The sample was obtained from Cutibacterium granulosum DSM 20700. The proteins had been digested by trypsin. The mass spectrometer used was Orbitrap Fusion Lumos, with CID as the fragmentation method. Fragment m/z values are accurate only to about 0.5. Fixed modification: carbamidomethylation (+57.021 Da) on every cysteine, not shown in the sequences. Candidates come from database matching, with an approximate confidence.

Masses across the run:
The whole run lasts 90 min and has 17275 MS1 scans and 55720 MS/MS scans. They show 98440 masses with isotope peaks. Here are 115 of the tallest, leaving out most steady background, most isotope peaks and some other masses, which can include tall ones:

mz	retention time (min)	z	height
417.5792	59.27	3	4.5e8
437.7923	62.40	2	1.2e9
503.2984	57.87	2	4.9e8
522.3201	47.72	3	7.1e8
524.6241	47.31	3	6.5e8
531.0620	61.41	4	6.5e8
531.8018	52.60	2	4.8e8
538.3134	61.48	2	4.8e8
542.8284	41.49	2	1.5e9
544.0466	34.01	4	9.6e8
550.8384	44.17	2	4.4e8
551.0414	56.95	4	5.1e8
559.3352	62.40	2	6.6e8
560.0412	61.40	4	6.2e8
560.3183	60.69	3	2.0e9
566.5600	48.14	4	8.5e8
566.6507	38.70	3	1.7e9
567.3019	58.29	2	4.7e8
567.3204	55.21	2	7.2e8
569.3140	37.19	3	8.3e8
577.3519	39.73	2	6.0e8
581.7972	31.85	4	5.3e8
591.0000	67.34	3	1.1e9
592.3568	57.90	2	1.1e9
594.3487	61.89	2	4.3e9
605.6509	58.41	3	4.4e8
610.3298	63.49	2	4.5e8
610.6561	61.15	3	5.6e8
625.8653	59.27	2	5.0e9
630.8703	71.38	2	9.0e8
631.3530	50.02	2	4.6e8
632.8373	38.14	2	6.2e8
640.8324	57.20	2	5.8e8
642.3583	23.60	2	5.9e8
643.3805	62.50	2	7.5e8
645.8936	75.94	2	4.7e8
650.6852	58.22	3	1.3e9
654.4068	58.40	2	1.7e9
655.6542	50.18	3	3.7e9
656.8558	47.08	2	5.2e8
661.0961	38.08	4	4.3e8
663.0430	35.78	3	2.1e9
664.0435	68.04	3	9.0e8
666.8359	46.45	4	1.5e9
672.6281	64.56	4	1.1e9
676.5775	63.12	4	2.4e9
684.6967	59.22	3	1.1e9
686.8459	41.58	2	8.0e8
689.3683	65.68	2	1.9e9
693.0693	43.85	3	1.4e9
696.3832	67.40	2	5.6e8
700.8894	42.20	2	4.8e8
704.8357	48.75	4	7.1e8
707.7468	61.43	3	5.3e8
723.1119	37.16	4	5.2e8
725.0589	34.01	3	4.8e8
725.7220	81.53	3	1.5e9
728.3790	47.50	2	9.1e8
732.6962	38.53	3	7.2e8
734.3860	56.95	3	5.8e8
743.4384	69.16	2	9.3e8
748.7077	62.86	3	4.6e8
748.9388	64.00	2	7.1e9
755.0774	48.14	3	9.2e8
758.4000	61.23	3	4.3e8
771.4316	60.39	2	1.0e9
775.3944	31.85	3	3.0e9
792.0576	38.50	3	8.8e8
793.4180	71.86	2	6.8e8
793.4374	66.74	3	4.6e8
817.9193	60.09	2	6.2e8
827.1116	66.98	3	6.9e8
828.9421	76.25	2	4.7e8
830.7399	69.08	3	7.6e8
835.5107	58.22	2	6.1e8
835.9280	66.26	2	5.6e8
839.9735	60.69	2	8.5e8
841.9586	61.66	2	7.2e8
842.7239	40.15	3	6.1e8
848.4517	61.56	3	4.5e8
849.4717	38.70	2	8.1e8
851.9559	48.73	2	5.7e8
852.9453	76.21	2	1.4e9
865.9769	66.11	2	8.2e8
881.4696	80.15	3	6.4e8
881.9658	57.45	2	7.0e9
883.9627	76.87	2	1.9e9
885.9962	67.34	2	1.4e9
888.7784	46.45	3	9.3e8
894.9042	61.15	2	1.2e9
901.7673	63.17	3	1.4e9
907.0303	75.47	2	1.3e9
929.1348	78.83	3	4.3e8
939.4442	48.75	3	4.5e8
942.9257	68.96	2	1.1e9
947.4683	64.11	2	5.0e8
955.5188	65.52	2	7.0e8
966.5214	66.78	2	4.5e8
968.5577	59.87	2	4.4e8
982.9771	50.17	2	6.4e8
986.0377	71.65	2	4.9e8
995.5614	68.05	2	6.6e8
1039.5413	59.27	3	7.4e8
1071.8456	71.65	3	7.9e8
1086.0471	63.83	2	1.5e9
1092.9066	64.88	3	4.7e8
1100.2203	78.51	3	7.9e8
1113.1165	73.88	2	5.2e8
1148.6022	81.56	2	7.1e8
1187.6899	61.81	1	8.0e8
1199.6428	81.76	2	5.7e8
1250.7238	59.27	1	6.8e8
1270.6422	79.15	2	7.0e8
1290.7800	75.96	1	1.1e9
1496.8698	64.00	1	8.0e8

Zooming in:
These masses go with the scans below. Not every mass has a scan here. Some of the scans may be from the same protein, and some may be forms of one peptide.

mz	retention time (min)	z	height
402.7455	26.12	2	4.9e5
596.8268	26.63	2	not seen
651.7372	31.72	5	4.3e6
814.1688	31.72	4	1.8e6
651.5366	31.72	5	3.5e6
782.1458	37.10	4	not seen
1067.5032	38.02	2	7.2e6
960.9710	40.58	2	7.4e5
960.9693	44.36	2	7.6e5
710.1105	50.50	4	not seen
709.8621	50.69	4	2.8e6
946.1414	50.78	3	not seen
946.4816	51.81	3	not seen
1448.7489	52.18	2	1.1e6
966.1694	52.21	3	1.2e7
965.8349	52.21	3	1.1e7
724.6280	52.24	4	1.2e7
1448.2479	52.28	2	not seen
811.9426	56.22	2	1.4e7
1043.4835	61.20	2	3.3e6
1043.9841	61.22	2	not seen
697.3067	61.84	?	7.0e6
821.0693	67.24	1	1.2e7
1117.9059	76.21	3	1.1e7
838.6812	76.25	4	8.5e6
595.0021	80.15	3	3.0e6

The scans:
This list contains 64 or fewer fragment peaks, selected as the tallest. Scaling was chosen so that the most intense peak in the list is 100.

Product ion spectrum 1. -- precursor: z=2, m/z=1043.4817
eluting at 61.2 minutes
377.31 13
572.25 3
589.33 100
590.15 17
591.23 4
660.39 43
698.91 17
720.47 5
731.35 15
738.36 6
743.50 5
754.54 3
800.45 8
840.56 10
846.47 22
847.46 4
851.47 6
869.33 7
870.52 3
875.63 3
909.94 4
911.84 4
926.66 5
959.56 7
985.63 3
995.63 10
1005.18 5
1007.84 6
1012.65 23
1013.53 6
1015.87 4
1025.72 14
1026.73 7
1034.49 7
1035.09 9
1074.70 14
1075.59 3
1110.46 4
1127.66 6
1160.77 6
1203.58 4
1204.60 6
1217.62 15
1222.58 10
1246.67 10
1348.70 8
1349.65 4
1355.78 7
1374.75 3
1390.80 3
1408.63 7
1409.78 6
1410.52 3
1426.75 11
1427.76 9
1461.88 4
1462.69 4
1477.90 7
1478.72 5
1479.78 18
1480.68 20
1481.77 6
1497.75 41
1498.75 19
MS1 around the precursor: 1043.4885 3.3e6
Candidates:
#1 AAATFFEMGNSIDAAPDTTR (0.99)
Source protein: Polysaccharide deacetylase (H641_04089, U1GJT3)
Annotation:
m/z 589.33: y5
m/z 660.39: y6
m/z 1497.75: b15
m/z 846.47: y8
m/z 1480.68: b15-NH3
m/z 1498.75: b15 isotope
m/z 1479.78: b15-H2O
m/z 590.15: y5 isotope
m/z 731.35: y7
m/z 1217.62: y12
m/z 377.31: y3
m/z 1426.75: b14
m/z 1222.58: b12-H2O
m/z 1427.76: b14 isotope
m/z 1348.70: y13
m/z 1408.63: b14-H2O
m/z 1355.78: b13
m/z 959.56: y9
m/z 869.33: b8
m/z 738.36: b7
m/z 1127.66: b11
m/z 851.47: b8-H2O
m/z 1481.77: b15-NH3 isotope
m/z 720.47: b7-H2O
m/z 1349.65: y13 isotope
m/z 847.46: y8 isotope
m/z 1110.46: b11-NH3
m/z 870.52: b8 isotope

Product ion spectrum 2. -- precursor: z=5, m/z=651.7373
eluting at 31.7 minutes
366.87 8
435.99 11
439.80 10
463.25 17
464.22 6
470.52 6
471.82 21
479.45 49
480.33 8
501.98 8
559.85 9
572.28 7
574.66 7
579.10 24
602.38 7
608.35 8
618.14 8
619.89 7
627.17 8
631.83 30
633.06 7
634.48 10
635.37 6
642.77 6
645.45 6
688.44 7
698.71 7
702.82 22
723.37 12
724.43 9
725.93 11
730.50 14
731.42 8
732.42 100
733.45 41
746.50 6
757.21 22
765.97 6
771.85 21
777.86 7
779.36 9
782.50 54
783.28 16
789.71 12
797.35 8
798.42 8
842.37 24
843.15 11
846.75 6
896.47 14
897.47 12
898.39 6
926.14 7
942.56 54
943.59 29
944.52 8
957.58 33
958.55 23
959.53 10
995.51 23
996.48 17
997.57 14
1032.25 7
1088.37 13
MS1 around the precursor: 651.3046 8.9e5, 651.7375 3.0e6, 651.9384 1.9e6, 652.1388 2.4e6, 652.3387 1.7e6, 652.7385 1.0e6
Candidates:
#1 KTWWKPANDRPAPQSSPN[Deamidated]LHPLPGDSTAGK (0.50)
#2 KTWWKPANDRPAPQSSPNLHPLPGDSTAGK picked at isotope +1 (0.30)
#3 other (0.20)
The 1 Da shift has two readings: isotope or deamidation.
Source protein: Polysaccharide deacetylase (H641_04089, U1GJT3)
Annotation for the first candidate:
m/z 732.42: y8
m/z 942.56: y10
m/z 733.45: y8 isotope
m/z 943.59: y10 isotope
m/z 995.51: b8-NH3
m/z 471.82: y10^2
m/z 463.25: y5
m/z 996.48: b8-NH3 isotope
m/z 730.50: b5
m/z 731.42: b5 isotope
m/z 366.87: y8^2
m/z 602.38: b4
m/z 1032.25: b18^2
m/z 926.14: b16^2
m/z 746.50: y15^2
m/z 464.22: y5 isotope

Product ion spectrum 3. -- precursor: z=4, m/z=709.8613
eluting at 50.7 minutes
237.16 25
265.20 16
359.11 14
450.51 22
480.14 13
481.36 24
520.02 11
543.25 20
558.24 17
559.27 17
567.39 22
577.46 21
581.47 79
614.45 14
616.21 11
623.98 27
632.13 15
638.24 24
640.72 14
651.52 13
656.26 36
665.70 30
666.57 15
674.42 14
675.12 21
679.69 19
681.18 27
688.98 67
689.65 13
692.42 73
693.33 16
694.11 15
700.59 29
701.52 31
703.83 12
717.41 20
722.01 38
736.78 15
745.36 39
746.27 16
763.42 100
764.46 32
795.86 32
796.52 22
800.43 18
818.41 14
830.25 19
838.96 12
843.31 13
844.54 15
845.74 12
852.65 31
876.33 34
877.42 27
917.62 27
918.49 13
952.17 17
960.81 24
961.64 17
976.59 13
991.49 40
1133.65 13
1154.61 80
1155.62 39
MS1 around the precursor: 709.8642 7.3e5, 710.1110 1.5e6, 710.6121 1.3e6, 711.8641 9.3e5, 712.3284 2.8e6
Candidates:
#1 RGYQLVTVSELTLNTGGVQAGHGYCR (0.90)
Source protein: Polysaccharide deacetylase (H641_04089, U1GJT3)
Annotation:
m/z 581.47: y11^2
m/z 692.42: y5
m/z 688.98: y13^2
m/z 745.36: y14^2
m/z 722.01: b13-H2O^2
m/z 795.86: y15^2
m/z 852.65: y16^2
m/z 623.98: b11^2
m/z 917.62: b8
m/z 960.81: y18^2
m/z 567.39: b10^2
m/z 717.41: b6
m/z 800.43: b7-H2O
m/z 693.33: y5 isotope
m/z 818.41: b7
m/z 674.42: b12^2 or y5-H2O
m/z 359.11: b3-H2O or b6^2
m/z 918.49: b8 isotope
m/z 480.14: y3-H2O
m/z 976.59: a9
m/z 1133.65: b10

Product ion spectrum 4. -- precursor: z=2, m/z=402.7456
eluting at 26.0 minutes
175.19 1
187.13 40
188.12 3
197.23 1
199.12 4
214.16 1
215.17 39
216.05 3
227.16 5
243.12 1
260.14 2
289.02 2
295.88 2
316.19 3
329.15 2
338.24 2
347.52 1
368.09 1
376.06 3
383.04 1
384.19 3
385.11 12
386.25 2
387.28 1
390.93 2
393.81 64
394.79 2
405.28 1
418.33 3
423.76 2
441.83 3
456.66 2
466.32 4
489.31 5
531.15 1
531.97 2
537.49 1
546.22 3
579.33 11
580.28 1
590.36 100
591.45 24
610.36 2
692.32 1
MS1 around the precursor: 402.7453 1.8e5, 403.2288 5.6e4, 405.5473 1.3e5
Candidates: not identified

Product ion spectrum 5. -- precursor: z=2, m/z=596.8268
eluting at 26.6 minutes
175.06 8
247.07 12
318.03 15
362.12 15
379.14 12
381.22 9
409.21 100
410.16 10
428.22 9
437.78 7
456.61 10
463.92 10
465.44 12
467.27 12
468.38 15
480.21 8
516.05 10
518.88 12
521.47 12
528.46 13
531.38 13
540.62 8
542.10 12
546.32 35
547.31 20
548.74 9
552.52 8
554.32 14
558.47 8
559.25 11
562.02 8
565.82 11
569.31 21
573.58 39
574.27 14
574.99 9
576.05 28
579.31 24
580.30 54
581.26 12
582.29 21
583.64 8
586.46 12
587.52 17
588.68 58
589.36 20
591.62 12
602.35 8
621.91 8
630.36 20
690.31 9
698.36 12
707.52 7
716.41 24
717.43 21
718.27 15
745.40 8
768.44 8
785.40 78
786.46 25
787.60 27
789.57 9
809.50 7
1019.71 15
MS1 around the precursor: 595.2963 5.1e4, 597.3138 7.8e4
Candidates: no reliable match

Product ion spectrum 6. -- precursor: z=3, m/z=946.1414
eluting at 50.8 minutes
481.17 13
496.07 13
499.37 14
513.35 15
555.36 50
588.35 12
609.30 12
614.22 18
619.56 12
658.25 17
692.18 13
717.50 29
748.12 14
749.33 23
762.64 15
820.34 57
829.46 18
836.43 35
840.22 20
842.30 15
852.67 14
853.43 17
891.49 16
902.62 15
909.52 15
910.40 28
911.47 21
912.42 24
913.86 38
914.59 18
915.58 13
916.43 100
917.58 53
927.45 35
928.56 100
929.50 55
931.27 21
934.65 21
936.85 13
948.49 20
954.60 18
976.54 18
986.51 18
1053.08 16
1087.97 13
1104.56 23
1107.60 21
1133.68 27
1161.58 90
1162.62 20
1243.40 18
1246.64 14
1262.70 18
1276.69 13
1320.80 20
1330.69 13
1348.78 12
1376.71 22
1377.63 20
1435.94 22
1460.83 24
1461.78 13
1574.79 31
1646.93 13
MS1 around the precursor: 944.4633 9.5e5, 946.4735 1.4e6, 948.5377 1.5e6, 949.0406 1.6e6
Same neutral mass as scan 3, at another charge and at about the same time. Recurring here: scan 3's b6, b10 and y16^2.
Candidates:
#1 RGYQLVTVSELTLNTGGVQAGHGYCR (0.99)
Source protein: Polysaccharide deacetylase (H641_04089, U1GJT3)
Annotation:
m/z 1161.58: y11
m/z 820.34: y7
m/z 555.36: y4
m/z 1574.79: b14
m/z 717.50: b6
m/z 1133.68: b10
m/z 1460.83: b13
m/z 749.33: y6
m/z 1104.56: y10
m/z 1376.71: y13
m/z 948.49: y8
m/z 1377.63: y13 isotope
m/z 1162.62: y11 isotope
m/z 986.51: b9-H2O
m/z 1262.70: y12
m/z 852.67: y16^2
m/z 1246.64: b11
m/z 1461.78: b13 isotope

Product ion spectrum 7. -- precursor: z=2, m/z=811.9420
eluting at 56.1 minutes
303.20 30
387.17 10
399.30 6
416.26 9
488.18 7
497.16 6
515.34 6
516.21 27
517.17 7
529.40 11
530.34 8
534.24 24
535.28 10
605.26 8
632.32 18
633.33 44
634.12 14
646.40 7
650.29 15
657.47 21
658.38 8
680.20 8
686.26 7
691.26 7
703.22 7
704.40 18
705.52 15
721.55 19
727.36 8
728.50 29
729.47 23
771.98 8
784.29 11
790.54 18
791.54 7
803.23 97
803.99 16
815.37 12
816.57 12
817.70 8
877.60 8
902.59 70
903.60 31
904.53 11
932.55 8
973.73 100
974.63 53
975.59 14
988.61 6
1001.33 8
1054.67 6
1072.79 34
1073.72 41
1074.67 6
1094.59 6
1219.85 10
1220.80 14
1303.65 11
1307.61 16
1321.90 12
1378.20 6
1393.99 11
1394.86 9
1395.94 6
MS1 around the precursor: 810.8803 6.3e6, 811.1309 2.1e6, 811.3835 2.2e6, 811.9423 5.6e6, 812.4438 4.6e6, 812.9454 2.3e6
Candidates:
#1 QTSSFVASSAQILGVK (0.99)
Source protein: Polysaccharide deacetylase (H641_04089, U1GJT3)
Annotation:
m/z 973.73: y10
m/z 803.23: precursor-H2O^2
m/z 902.59: y9
m/z 974.63: y10 isotope
m/z 633.33: b6-NH3
m/z 1072.79: y11
m/z 903.60: y9 isotope
m/z 303.20: y3
m/z 728.50: y7
m/z 534.24: b5-NH3
m/z 657.47: y6
m/z 721.55: b7
m/z 704.40: b7-NH3
m/z 790.54: b8-H2O
m/z 632.32: b6-H2O
m/z 650.29: b6
m/z 815.37: y8
m/z 529.40: y5
m/z 1303.65: b13-NH3
m/z 1393.99: y14
m/z 1219.85: y12
m/z 535.28: b5-NH3 isotope
m/z 387.17: b4-NH3
m/z 1394.86: y14 isotope
m/z 416.26: y4
m/z 658.38: y6 isotope
m/z 703.22: b7-H2O
m/z 1094.59: b11
m/z 1054.67: y11-H2O

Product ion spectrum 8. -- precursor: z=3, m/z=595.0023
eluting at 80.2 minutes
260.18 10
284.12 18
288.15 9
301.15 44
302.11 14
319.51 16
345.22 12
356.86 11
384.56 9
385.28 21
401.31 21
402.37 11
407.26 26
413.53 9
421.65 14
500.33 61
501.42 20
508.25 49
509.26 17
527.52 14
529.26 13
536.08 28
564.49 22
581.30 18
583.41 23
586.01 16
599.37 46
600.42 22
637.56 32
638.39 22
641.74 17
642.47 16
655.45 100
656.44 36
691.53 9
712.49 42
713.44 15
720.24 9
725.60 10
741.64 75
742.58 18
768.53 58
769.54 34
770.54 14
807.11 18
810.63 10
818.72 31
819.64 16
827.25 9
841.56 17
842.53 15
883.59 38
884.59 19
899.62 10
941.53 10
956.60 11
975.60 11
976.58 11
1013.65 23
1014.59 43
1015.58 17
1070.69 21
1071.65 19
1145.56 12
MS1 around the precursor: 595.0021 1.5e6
Candidates:
#1 VADTLVIGGGMLFTFLK picked at isotope +1 (0.90)
Source protein: Phosphoglycerate kinase (pgk, A0A9X5LUR8)
Annotation:
m/z 655.45: y5
m/z 500.33: b5
m/z 768.53: y6
m/z 508.25: y4 or b11^2
m/z 599.37: b6
m/z 1014.59: b11
m/z 712.49: b7
m/z 883.59: b10
m/z 656.44: y5 isotope
m/z 818.72: b16^2
m/z 536.08: y10^2
m/z 407.26: y3
m/z 1013.65: y9
m/z 600.42: b6 isotope
m/z 564.49: b12^2
m/z 1070.69: y10
m/z 501.42: b5 isotope
m/z 884.59: b10 isotope
m/z 1015.58: b11 isotope
m/z 713.44: b7 isotope
m/z 956.60: y8
m/z 260.18: y2
m/z 899.62: y7

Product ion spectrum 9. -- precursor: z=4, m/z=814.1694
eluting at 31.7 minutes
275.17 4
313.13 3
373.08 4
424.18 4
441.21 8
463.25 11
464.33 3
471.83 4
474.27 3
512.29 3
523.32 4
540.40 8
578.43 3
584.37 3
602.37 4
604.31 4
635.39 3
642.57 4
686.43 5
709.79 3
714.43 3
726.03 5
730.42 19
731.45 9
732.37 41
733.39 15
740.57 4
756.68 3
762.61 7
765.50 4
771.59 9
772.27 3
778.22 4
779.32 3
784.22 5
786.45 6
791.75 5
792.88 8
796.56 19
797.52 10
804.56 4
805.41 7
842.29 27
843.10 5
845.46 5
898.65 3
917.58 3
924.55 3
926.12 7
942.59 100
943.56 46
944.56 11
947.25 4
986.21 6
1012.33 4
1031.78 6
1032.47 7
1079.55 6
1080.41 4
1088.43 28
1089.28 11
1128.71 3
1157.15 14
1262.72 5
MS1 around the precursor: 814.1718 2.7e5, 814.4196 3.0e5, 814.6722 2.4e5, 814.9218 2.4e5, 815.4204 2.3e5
Candidates:
#1 KTWWKPANDRPAPQSSPNLHPLPGDSTAGK (0.99)
Source protein: Polysaccharide deacetylase (H641_04089, U1GJT3)
Annotation:
m/z 942.59: y10
m/z 943.56: y10 isotope
m/z 732.37: y8
m/z 1088.43: b19^2
m/z 842.29: y25^3
m/z 730.42: b5
m/z 733.39: y8 isotope
m/z 463.25: y5
m/z 771.59: b20^3
m/z 731.45: b5 isotope
m/z 926.12: b16^2
m/z 1079.55: y11
m/z 986.21: y20^2
m/z 1262.72: y25^2
m/z 845.46: y9
m/z 1080.41: y11 isotope
m/z 602.37: b4
m/z 275.17: y3
m/z 578.43: y6
m/z 464.33: y5 isotope
m/z 635.39: y7
m/z 584.37: b4-H2O
m/z 924.55: y10-H2O
m/z 714.43: y8-H2O
m/z 898.65: b7

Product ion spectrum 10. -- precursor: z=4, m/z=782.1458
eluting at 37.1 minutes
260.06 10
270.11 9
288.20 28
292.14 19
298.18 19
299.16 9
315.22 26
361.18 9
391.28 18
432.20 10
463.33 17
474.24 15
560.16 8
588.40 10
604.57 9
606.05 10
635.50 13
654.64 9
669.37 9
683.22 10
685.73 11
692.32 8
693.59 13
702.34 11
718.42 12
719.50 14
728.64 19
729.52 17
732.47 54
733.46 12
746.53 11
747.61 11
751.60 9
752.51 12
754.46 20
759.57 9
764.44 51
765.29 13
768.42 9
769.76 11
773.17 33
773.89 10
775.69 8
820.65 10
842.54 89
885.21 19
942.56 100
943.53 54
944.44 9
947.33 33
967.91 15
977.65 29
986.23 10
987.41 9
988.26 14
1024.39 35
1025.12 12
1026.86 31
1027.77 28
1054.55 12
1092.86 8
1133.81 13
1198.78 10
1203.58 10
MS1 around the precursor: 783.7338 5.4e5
Relative to scan 9, the neutral mass is about 128.09 Da lighter. Shared peaks include scan 9's y5, y7, y8, y10, y20^2 and y25^3. Moved by the same mass, divided by the ion's charge: that scan's b4 to 474.24 (b3 here), b19^2 to 1024.39 (b18^2 here).
Candidates:
#1 TWWKPANDRPAPQSSPNLHPLPGDSTAGK (0.90)
Source protein: Polysaccharide deacetylase (H641_04089, U1GJT3)
Annotation:
m/z 942.56: y10
m/z 842.54: y25^3
m/z 943.53: y10 isotope
m/z 732.47: y8
m/z 1024.39: b18^2
m/z 288.20: b2
m/z 463.33: y5
m/z 474.24: b3
m/z 635.50: y7
m/z 733.46: y8 isotope
m/z 702.34: y14^2
m/z 986.23: y20^2
m/z 1092.86: b19^2

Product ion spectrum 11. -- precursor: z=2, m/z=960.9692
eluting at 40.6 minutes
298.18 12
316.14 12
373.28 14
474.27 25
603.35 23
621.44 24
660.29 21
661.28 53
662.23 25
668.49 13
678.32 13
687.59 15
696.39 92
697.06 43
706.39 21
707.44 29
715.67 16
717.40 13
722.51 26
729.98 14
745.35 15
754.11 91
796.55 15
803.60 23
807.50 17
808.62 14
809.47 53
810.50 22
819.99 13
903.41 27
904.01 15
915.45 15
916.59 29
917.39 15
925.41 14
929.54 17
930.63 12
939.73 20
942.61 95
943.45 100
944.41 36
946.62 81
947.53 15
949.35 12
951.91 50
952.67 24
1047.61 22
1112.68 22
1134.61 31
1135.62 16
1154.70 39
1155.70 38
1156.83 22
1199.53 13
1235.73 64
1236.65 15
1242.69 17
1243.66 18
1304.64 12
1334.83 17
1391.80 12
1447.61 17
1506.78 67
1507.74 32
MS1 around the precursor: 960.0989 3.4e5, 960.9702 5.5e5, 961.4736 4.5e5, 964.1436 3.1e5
Candidates:
#1 DSLVN[Deamidated]GVTSTHSTFTTPR (0.99)
Source protein: Polysaccharide deacetylase (H641_04089, U1GJT3)
Annotation:
m/z 696.39: y13^2
m/z 754.11: y14^2
m/z 946.62: y8
m/z 1506.78: y14
m/z 1235.73: y11
m/z 809.47: y7
m/z 951.91: precursor-H2O^2
m/z 1507.74: y14 isotope
m/z 1134.61: y10
m/z 722.51: y6
m/z 474.27: y4
m/z 621.44: y5
m/z 803.60: y15^2
m/z 603.35: y5-H2O
m/z 1047.61: y9
m/z 810.50: y7 isotope
m/z 1112.68: b11
m/z 929.54: y8-NH3
m/z 1334.83: y12
m/z 1447.61: b14
m/z 1135.62: y10 isotope
m/z 687.59: y13-H2O^2
m/z 1236.65: y11 isotope
m/z 947.53: y8 isotope
m/z 373.28: y3
m/z 668.49: b7-H2O
m/z 1199.53: b12
m/z 1391.80: y13
m/z 930.63: y8-NH3 isotope
m/z 316.14: b3
m/z 298.18: b3-H2O

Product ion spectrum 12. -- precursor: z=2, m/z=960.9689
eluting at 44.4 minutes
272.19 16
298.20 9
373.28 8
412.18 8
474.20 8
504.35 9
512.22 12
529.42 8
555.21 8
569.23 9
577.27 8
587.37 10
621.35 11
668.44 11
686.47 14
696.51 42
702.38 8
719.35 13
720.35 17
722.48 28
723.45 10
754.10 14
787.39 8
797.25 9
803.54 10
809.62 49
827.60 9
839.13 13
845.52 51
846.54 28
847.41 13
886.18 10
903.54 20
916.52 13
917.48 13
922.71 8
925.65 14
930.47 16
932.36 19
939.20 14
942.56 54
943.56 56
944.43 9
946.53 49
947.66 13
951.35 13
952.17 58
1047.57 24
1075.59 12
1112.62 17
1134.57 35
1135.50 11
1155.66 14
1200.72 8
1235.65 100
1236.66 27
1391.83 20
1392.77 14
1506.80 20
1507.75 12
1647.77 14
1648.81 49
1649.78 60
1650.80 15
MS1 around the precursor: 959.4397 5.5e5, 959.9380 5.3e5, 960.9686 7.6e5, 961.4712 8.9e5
Same precursor as scan 11, but 4 min later. Shared peaks include scan 11's y9, y10, y11, y13, y13^2, y14, y14^2 and y15^2.
Candidates:
#1 DSLVN[Deamidated]GVTSTHSTFTTPR (0.95)
Source protein: Polysaccharide deacetylase (H641_04089, U1GJT3)
Annotation:
m/z 1235.65: y11
m/z 1649.78: b16
m/z 952.17: precursor-H2O^2
m/z 809.62: y7
m/z 946.53: y8
m/z 696.51: y13^2
m/z 1134.57: y10
m/z 722.48: y6
m/z 1236.66: y11 isotope
m/z 1047.57: y9
m/z 1506.80: y14
m/z 1391.83: y13
m/z 903.54: y17^2
m/z 1112.62: b11
m/z 272.19: y2
m/z 1650.80: b16 isotope
m/z 686.47: b7
m/z 754.10: y14^2
m/z 1392.77: y13 isotope
m/z 947.66: y8 isotope
m/z 512.22: b5-H2O
m/z 1507.75: y14 isotope
m/z 1135.50: y10 isotope
m/z 621.35: y5
m/z 723.45: y6 isotope
m/z 587.37: b6
m/z 803.54: y15^2
m/z 298.20: b3-H2O
m/z 569.23: b6-H2O
m/z 787.39: b8
m/z 474.20: y4
m/z 373.28: y3

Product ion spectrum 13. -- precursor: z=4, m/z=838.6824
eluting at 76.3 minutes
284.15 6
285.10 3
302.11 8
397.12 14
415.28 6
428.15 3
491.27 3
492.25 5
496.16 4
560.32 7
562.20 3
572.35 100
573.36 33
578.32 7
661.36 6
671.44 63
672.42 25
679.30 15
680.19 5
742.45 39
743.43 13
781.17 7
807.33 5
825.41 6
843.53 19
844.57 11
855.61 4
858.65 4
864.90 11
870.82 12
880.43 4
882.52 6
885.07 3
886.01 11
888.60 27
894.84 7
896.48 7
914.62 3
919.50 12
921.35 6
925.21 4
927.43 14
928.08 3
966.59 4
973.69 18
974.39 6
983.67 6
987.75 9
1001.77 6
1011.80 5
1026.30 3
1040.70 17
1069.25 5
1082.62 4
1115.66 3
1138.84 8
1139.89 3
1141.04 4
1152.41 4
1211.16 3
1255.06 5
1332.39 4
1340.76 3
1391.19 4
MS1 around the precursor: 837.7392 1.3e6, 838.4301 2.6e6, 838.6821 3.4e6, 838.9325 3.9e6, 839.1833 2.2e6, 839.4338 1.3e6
Candidates:
#1 DVSIYTGPITLMHDIHDAAIDASATAVPNLTK picked at isotope +1 (0.90)
Source protein: Polysaccharide deacetylase (H641_04089, U1GJT3)
Annotation:
m/z 572.35: y5
m/z 671.44: y6
m/z 742.45: y7
m/z 573.36: y5 isotope
m/z 888.60: b16-H2O^2
m/z 672.42: y6 isotope
m/z 843.53: y8
m/z 973.69: y28-H2O^3
m/z 679.30: b6
m/z 927.43: b27^3
m/z 397.12: b4-H2O
m/z 743.43: y7 isotope
m/z 919.50: y27-H2O^3 or y27-NH3^3
m/z 870.82: b25^3
m/z 844.57: y8 isotope
m/z 302.11: b3
m/z 896.48: y9-H2O
m/z 560.32: b5-H2O
m/z 578.32: b5
m/z 284.15: b3-H2O
m/z 415.28: b4
m/z 661.36: b6-H2O
m/z 825.41: y8-H2O
m/z 680.19: b6 isotope
m/z 1082.62: b20^2
m/z 914.62: y9
m/z 1340.76: b26^2

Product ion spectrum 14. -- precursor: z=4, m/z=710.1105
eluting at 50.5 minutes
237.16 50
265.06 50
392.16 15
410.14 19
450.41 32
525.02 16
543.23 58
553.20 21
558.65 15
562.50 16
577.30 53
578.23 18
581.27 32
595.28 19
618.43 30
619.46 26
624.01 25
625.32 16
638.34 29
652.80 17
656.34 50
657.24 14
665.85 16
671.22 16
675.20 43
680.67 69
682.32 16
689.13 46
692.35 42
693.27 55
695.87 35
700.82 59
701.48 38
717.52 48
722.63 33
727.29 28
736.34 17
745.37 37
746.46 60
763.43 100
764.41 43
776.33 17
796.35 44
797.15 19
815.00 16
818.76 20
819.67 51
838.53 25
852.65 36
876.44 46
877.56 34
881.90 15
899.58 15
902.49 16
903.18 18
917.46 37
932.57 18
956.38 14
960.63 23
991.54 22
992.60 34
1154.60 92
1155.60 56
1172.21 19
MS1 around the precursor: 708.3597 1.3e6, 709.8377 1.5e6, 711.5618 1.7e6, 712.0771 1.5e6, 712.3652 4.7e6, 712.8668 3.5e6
Candidates:
#1 RGYQLVTVSELTLNTGGVQ[Deamidated]AGHGYCR (0.15)
#2 RGYQLVTVSELTLNTGGVQAGHGYCR picked at isotope +1 (0.15)
#3 RGYQLVTVSELTLN[Deamidated]TGGVQAGHGYCR (0.05)
#4 other (0.65)
Source protein: Polysaccharide deacetylase (H641_04089, U1GJT3), if the peptide is right
Annotation for the first candidate:
m/z 717.52: b6
m/z 796.35: y15^2
m/z 692.35: y5
m/z 917.46: b8 or y17^2
m/z 618.43: b5
m/z 838.53: b15^2
m/z 624.01: b11^2
m/z 553.20: y10^2
m/z 525.02: y9^2
m/z 899.58: b8-H2O

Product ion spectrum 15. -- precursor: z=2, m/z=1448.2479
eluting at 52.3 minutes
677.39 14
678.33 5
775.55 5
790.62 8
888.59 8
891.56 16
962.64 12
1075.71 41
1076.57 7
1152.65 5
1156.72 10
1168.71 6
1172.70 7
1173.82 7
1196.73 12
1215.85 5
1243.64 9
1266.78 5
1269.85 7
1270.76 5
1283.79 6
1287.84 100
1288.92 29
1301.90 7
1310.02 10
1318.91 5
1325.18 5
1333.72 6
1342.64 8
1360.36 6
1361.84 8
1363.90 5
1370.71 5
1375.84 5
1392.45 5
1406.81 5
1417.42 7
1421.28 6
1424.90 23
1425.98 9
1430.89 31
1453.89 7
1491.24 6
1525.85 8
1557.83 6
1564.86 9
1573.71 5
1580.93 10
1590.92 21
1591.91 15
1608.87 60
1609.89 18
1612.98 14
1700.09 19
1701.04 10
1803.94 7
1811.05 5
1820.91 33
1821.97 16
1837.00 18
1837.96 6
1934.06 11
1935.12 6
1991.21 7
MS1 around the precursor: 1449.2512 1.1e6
Candidates:
#1 LVAASGFEIGNHSSTHPDLATLSTQTLK (0.99)
Source protein: Polysaccharide deacetylase (H641_04089, U1GJT3)
Annotation:
m/z 1287.84: y12
m/z 1608.87: b16
m/z 1075.71: y10
m/z 1820.91: b18
m/z 1288.92: y12 isotope
m/z 1424.90: y13
m/z 1590.92: b16-H2O
m/z 1700.09: y16
m/z 1609.89: b16 isotope
m/z 1837.00: y17
m/z 891.56: y8
m/z 1821.97: b18 isotope
m/z 1591.91: b16-H2O isotope
m/z 677.39: y6
m/z 1612.98: y15
m/z 962.64: y9
m/z 1196.73: b12
m/z 1934.06: b19
m/z 1701.04: y16 isotope
m/z 1425.98: y13 isotope
m/z 1525.85: y14
m/z 888.59: b9
m/z 790.62: y7
m/z 1076.57: y10 isotope
m/z 1173.82: y11-NH3
m/z 1172.70: y11-H2O
m/z 1269.85: y12-H2O
m/z 1453.89: b15-H2O
m/z 1803.94: b18-NH3
m/z 1991.21: y19-NH3
m/z 1283.79: b13
m/z 1168.71: a12
m/z 1837.96: y17 isotope
m/z 1935.12: b19 isotope
m/z 1406.81: y13-H2O
m/z 1370.71: b14
m/z 678.33: y6 isotope
m/z 1266.78: b13-NH3
m/z 775.55: b8

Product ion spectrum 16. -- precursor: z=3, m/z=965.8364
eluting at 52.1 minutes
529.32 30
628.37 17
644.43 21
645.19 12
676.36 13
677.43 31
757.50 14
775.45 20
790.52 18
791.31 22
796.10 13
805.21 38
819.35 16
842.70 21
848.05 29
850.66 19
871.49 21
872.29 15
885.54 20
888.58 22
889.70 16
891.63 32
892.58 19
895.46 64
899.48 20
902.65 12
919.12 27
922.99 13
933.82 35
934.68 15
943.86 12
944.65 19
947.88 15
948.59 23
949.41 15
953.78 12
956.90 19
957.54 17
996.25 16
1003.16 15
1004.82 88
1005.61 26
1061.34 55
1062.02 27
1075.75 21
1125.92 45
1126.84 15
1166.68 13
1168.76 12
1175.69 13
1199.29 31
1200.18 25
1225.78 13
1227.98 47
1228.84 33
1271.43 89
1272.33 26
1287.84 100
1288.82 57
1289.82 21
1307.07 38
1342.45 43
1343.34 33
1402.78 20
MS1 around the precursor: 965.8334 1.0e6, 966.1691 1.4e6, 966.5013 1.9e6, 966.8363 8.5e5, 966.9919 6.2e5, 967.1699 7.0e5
The same neutral mass as scan 15, at another charge and at about the same time. The peaks in common include scan 15's b8, b9, y6, y7, y8, y10 and y12.
Candidates:
#1 LVAASGFEIGNHSSTHPDLATLSTQTLK (0.99)
Source protein: Polysaccharide deacetylase (H641_04089, U1GJT3)
Annotation:
m/z 1287.84: y12
m/z 1271.43: y24^2
m/z 1004.82: y19^2
m/z 895.46: y26^3
m/z 1288.82: y12 isotope
m/z 1061.34: y20^2
m/z 1227.98: y23^2
m/z 1125.92: y21^2
m/z 1342.45: y26^2
m/z 805.21: b16^2
m/z 1307.07: y25^2
m/z 891.63: y8
m/z 677.43: y6
m/z 1199.29: y22^2
m/z 848.05: y24^3
m/z 919.12: y17^2
m/z 888.58: b9
m/z 1075.75: y10
m/z 775.45: b8
m/z 850.66: y16^2
m/z 944.65: y9-H2O
m/z 892.58: y8 isotope
m/z 790.52: y7
m/z 628.37: b7-H2O
m/z 889.70: b9 isotope
m/z 1003.16: b20^2
m/z 757.50: b8-H2O
m/z 796.10: b16-H2O^2

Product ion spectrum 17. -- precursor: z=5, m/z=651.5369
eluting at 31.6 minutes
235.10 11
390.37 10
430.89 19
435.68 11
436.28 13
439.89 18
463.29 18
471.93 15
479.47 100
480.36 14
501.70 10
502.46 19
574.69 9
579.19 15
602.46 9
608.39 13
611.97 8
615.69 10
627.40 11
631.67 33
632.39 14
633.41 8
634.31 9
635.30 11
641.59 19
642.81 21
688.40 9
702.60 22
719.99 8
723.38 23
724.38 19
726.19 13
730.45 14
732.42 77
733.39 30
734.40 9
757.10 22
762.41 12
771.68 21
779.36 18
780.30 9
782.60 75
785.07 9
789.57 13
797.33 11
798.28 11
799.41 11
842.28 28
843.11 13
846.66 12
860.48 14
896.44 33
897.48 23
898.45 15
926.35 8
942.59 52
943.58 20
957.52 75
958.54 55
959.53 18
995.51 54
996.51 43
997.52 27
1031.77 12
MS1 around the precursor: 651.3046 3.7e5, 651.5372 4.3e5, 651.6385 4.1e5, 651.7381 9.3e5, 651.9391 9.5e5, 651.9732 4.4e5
The same neutral mass as scan 9, in a different charge state and at about the same time. Shared peaks include scan 9's b4, b5, b16^2, y5, y7, y8 and y10.
Candidates:
#1 KTWWKPANDRPAPQSSPNLHPLPGDSTAGK (0.90)
Source protein: Polysaccharide deacetylase (H641_04089, U1GJT3)
Annotation:
m/z 732.42: y8
m/z 995.51: b8-NH3
m/z 942.59: y10
m/z 996.51: b8-NH3 isotope
m/z 733.39: y8 isotope
m/z 702.60: y14^2 or a5
m/z 943.58: y10 isotope
m/z 463.29: y5
m/z 471.93: y10^2
m/z 730.45: b5
m/z 789.57: y16^2
m/z 1031.77: b18^2
m/z 635.30: y7
m/z 602.46: b4
m/z 926.35: b16^2

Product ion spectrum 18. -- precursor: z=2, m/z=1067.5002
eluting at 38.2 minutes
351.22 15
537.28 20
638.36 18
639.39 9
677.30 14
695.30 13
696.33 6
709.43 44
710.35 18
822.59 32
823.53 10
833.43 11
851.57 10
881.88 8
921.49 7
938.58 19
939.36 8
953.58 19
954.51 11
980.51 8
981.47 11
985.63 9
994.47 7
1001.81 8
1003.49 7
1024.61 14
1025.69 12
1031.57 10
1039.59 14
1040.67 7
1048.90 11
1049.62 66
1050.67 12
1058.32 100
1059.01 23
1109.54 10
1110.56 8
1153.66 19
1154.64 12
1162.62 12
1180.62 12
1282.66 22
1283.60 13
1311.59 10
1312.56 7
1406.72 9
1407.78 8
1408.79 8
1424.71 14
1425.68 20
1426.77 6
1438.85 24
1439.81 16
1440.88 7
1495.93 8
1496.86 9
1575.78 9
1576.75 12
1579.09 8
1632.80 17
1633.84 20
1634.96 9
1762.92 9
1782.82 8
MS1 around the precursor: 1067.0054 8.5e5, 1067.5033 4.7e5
Candidates: none found

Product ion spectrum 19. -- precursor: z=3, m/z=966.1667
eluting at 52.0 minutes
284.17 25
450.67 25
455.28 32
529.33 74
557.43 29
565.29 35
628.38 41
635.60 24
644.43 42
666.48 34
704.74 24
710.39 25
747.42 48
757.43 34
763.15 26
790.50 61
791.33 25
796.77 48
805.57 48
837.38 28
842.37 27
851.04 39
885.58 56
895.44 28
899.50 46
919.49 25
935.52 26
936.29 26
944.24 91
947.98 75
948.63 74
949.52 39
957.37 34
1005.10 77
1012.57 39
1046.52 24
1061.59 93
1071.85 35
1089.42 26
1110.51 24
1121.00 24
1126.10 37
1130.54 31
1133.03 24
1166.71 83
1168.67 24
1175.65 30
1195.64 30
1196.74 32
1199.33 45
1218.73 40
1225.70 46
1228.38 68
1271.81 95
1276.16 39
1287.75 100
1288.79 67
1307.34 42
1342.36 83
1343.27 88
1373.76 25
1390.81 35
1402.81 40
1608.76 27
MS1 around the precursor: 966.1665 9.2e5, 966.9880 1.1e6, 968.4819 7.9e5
Candidates:
#1 LVAASGFEIGNHSSTHPDLATLSTQ[Deamidated]TLK (0.15)
#2 LVAASGFEIGN[Deamidated]HSSTHPDLATLSTQTLK (0.15)
#3 other (0.70)
The peaks do not settle the modification site.
Source protein: Polysaccharide deacetylase (H641_04089, U1GJT3), if the peptide is right
Annotation for the first candidate:
m/z 1271.81: y24^2
m/z 1061.59: y20^2
m/z 1005.10: y19^2
m/z 1228.38: y23^2
m/z 1307.34: y25^2
m/z 628.38: b7-H2O
m/z 851.04: y16^2
m/z 1126.10: y21^2
m/z 757.43: b8-H2O
m/z 1196.74: b12
m/z 895.44: y26^3
m/z 1608.76: b16
m/z 284.17: b3
m/z 919.49: y17^2
m/z 1168.67: a12
m/z 1110.51: b22^2

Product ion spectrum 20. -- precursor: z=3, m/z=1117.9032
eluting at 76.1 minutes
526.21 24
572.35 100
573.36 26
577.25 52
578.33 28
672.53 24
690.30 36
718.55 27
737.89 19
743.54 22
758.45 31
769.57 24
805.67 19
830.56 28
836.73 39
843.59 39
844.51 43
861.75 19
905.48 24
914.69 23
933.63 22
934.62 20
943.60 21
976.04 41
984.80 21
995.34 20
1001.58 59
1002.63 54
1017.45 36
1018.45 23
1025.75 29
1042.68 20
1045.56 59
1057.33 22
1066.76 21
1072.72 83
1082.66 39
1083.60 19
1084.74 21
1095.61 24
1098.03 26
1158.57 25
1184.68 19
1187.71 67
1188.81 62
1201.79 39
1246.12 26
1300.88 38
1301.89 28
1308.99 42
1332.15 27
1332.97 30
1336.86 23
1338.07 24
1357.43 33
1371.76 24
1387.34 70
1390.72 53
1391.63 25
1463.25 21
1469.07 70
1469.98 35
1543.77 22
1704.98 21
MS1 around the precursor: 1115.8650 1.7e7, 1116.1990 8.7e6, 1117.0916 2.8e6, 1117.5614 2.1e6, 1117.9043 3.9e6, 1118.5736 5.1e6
Candidates:
#1 DVSIYTGPITLMHDIHDAAIDASATAVPNLTK picked at isotope +1 (0.90)
Source protein: Polysaccharide deacetylase (H641_04089, U1GJT3)
Annotation:
m/z 572.35: y5
m/z 1072.72: y11
m/z 1387.34: y27^2
m/z 1469.07: y28^2
m/z 1187.71: y12
m/z 1188.81: y12 isotope
m/z 1001.58: y10
m/z 843.59: y8
m/z 1082.66: b20^2
m/z 1300.88: y13
m/z 1301.89: y13 isotope
m/z 718.55: b7-H2O
m/z 573.36: y5 isotope
m/z 1371.76: y14
m/z 1336.86: y26^2
m/z 914.69: y9
m/z 1543.77: b14

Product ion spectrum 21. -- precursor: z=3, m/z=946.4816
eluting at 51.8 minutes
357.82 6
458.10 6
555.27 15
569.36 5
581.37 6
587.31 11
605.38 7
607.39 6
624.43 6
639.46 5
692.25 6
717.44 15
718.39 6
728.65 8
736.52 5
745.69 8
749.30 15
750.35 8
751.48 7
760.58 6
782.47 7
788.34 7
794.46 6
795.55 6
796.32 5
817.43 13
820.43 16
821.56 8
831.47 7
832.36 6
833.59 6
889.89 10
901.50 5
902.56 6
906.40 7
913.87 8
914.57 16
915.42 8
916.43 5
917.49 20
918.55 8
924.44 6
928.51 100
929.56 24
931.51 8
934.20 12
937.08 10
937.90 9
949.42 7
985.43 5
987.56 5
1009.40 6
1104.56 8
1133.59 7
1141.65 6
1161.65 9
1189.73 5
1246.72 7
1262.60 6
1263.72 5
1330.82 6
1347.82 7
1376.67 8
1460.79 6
Candidates:
#1 RGYQLVTVSELTLNTGGVQAGHGYCR picked at isotope +1 (0.98)
Source protein: Polysaccharide deacetylase (H641_04089, U1GJT3)
Annotation:
m/z 820.43: y7
m/z 717.44: b6
m/z 749.30: y6
m/z 555.27: y4
m/z 1161.65: y11
m/z 1376.67: y13
m/z 931.51: y8-NH3
m/z 1104.56: y10
m/z 750.35: y6 isotope
m/z 821.56: y7 isotope
m/z 1347.82: b12
m/z 1133.59: b10
m/z 1246.72: b11
m/z 1330.82: b12-NH3
m/z 581.37: y11^2
m/z 1262.60: y12
m/z 692.25: y5
m/z 1141.65: b22^2
m/z 718.39: b6 isotope
m/z 1460.79: b13
m/z 987.56: b9-NH3
m/z 1263.72: y12 isotope

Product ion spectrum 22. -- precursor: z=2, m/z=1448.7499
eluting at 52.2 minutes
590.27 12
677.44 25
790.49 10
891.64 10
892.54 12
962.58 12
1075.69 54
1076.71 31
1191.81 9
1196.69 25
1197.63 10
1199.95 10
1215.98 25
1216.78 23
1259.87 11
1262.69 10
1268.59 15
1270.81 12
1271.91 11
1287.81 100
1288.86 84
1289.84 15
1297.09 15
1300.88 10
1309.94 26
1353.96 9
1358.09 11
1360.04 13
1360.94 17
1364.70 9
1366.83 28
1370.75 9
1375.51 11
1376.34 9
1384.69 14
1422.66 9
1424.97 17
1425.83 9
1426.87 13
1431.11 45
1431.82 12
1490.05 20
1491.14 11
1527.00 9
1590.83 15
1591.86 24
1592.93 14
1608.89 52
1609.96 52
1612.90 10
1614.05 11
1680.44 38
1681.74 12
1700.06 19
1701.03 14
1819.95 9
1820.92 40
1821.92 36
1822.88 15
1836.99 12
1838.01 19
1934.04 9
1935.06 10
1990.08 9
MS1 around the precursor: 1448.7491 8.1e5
Candidates:
#1 LVAASGFEIGNHSSTHPDLATLSTQTLK picked at isotope +1 (0.95)
Source protein: Polysaccharide deacetylase (H641_04089, U1GJT3)
Annotation:
m/z 1287.81: y12
m/z 1288.86: y12 isotope
m/z 1075.69: y10
m/z 1609.96: b16 isotope
m/z 1608.89: b16
m/z 1820.92: b18
m/z 1821.92: b18 isotope
m/z 1076.71: y10 isotope
m/z 677.44: y6
m/z 1196.69: b12
m/z 1591.86: b16-NH3
m/z 1700.06: y16
m/z 1424.97: y13
m/z 1590.83: b16-H2O
m/z 1701.03: y16 isotope
m/z 1592.93: b16-NH3 isotope
m/z 1270.81: y12-NH3
m/z 962.58: y9
m/z 1836.99: y17
m/z 1614.05: y15 isotope
m/z 1271.91: y12-NH3 isotope
m/z 1375.51: b27^2
m/z 1935.06: b19 isotope
m/z 891.64: y8
m/z 1612.90: y15
m/z 1197.63: b12 isotope
m/z 790.49: y7
m/z 1819.95: y17-NH3
m/z 1934.04: b19
m/z 1425.83: y13 isotope
m/z 1370.75: b14
m/z 1990.08: y19-H2O

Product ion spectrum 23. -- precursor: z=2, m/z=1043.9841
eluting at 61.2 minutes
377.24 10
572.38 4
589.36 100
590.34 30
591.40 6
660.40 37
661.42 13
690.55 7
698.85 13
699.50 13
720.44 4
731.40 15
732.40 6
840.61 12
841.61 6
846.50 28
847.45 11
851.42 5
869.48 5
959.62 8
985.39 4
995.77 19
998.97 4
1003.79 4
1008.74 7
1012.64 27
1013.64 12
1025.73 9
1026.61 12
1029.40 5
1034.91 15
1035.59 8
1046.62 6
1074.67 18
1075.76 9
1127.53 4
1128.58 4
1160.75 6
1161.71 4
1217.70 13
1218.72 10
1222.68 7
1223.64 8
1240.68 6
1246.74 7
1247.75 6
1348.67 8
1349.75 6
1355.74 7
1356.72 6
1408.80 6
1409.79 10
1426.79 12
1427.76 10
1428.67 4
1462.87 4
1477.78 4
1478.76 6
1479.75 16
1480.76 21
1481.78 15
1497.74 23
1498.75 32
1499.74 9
Candidates:
#1 AAATFFEMGNSIDAAPDTTR picked at isotope +1 (0.99)
Source protein: Polysaccharide deacetylase (H641_04089, U1GJT3)
Annotation:
m/z 589.36: y5
m/z 660.40: y6
m/z 590.34: y5 isotope
m/z 846.50: y8
m/z 1497.74: b15
m/z 1480.76: b15-NH3
m/z 1479.75: b15-H2O
m/z 1481.78: b15-NH3 isotope
m/z 731.40: y7
m/z 1217.70: y12
m/z 661.42: y6 isotope
m/z 1426.79: b14
m/z 847.45: y8 isotope
m/z 377.24: y3
m/z 1427.76: b14 isotope
m/z 1218.72: y12 isotope
m/z 1348.67: y13
m/z 959.62: y9
m/z 1223.64: b12-NH3
m/z 1222.68: b12-H2O
m/z 1355.74: b13
m/z 732.40: y7 isotope
m/z 1349.75: y13 isotope
m/z 1356.72: b13 isotope
m/z 1240.68: b12
m/z 1160.75: y11
m/z 1408.80: b14-H2O
m/z 1046.62: y10
m/z 869.48: b8
m/z 851.42: b8-H2O
m/z 1477.78: y14
m/z 1161.71: y11 isotope
m/z 1127.53: b11
m/z 572.38: y5-NH3
m/z 720.44: b7-H2O

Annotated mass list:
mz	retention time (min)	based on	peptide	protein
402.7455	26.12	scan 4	unlabelled	-
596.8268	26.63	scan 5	unlabelled	-
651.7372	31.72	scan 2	KTWWKPANDRPAPQSSPN[Deamidated]LHPLPGDSTAGK (uncertain)	Polysaccharide deacetylase (U1GJT3)
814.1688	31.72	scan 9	KTWWKPANDRPAPQSSPNLHPLPGDSTAGK	Polysaccharide deacetylase (U1GJT3)
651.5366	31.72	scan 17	KTWWKPANDRPAPQSSPNLHPLPGDSTAGK	Polysaccharide deacetylase (U1GJT3)
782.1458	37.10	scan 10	TWWKPANDRPAPQSSPNLHPLPGDSTAGK	Polysaccharide deacetylase (U1GJT3)
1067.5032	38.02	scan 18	unlabelled	-
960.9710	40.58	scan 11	DSLVN[Deamidated]GVTSTHSTFTTPR	Polysaccharide deacetylase (U1GJT3)
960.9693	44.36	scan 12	DSLVN[Deamidated]GVTSTHSTFTTPR	Polysaccharide deacetylase (U1GJT3)
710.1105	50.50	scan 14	RGYQLVTVSELTLNTGGVQ[Deamidated]AGHGYCR (only a guess)	Polysaccharide deacetylase (U1GJT3), if the peptide is right
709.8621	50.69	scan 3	RGYQLVTVSELTLNTGGVQAGHGYCR	Polysaccharide deacetylase (U1GJT3)
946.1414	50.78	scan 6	RGYQLVTVSELTLNTGGVQAGHGYCR	Polysaccharide deacetylase (U1GJT3)
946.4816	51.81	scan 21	RGYQLVTVSELTLNTGGVQAGHGYCR picked at isotope +1	Polysaccharide deacetylase (U1GJT3)
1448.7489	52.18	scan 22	LVAASGFEIGNHSSTHPDLATLSTQTLK picked at isotope +1	Polysaccharide deacetylase (U1GJT3)
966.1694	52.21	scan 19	LVAASGFEIGNHSSTHPDLATLSTQ[Deamidated]TLK (only a guess)	Polysaccharide deacetylase (U1GJT3), if the peptide is right
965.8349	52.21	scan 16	LVAASGFEIGNHSSTHPDLATLSTQTLK	Polysaccharide deacetylase (U1GJT3)
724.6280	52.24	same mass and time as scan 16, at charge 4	LVAASGFEIGNHSSTHPDLATLSTQTLK	Polysaccharide deacetylase (U1GJT3)
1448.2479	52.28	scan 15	LVAASGFEIGNHSSTHPDLATLSTQTLK	Polysaccharide deacetylase (U1GJT3)
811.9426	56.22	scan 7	QTSSFVASSAQILGVK	Polysaccharide deacetylase (U1GJT3)
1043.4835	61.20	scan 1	AAATFFEMGNSIDAAPDTTR	Polysaccharide deacetylase (U1GJT3)
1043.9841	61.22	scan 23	AAATFFEMGNSIDAAPDTTR picked at isotope +1	Polysaccharide deacetylase (U1GJT3)
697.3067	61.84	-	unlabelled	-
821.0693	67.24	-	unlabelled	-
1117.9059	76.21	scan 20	DVSIYTGPITLMHDIHDAAIDASATAVPNLTK picked at isotope +1	Polysaccharide deacetylase (U1GJT3)
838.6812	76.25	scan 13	DVSIYTGPITLMHDIHDAAIDASATAVPNLTK picked at isotope +1	Polysaccharide deacetylase (U1GJT3)
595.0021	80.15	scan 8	VADTLVIGGGMLFTFLK picked at isotope +1	pgk

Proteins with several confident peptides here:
- Scans 1, 2, 3, 6, 7, 9, 10, 11, 12, 13, 15, 16, 17, 20, 21, 22 and 23: 8 peptides of Polysaccharide deacetylase (H641_04089, U1GJT3). These scans cover residues 35-52, 92-107, 243-272, 345-392 and 460-517 of its 530 residues. Scans 14 and 19 may belong here too.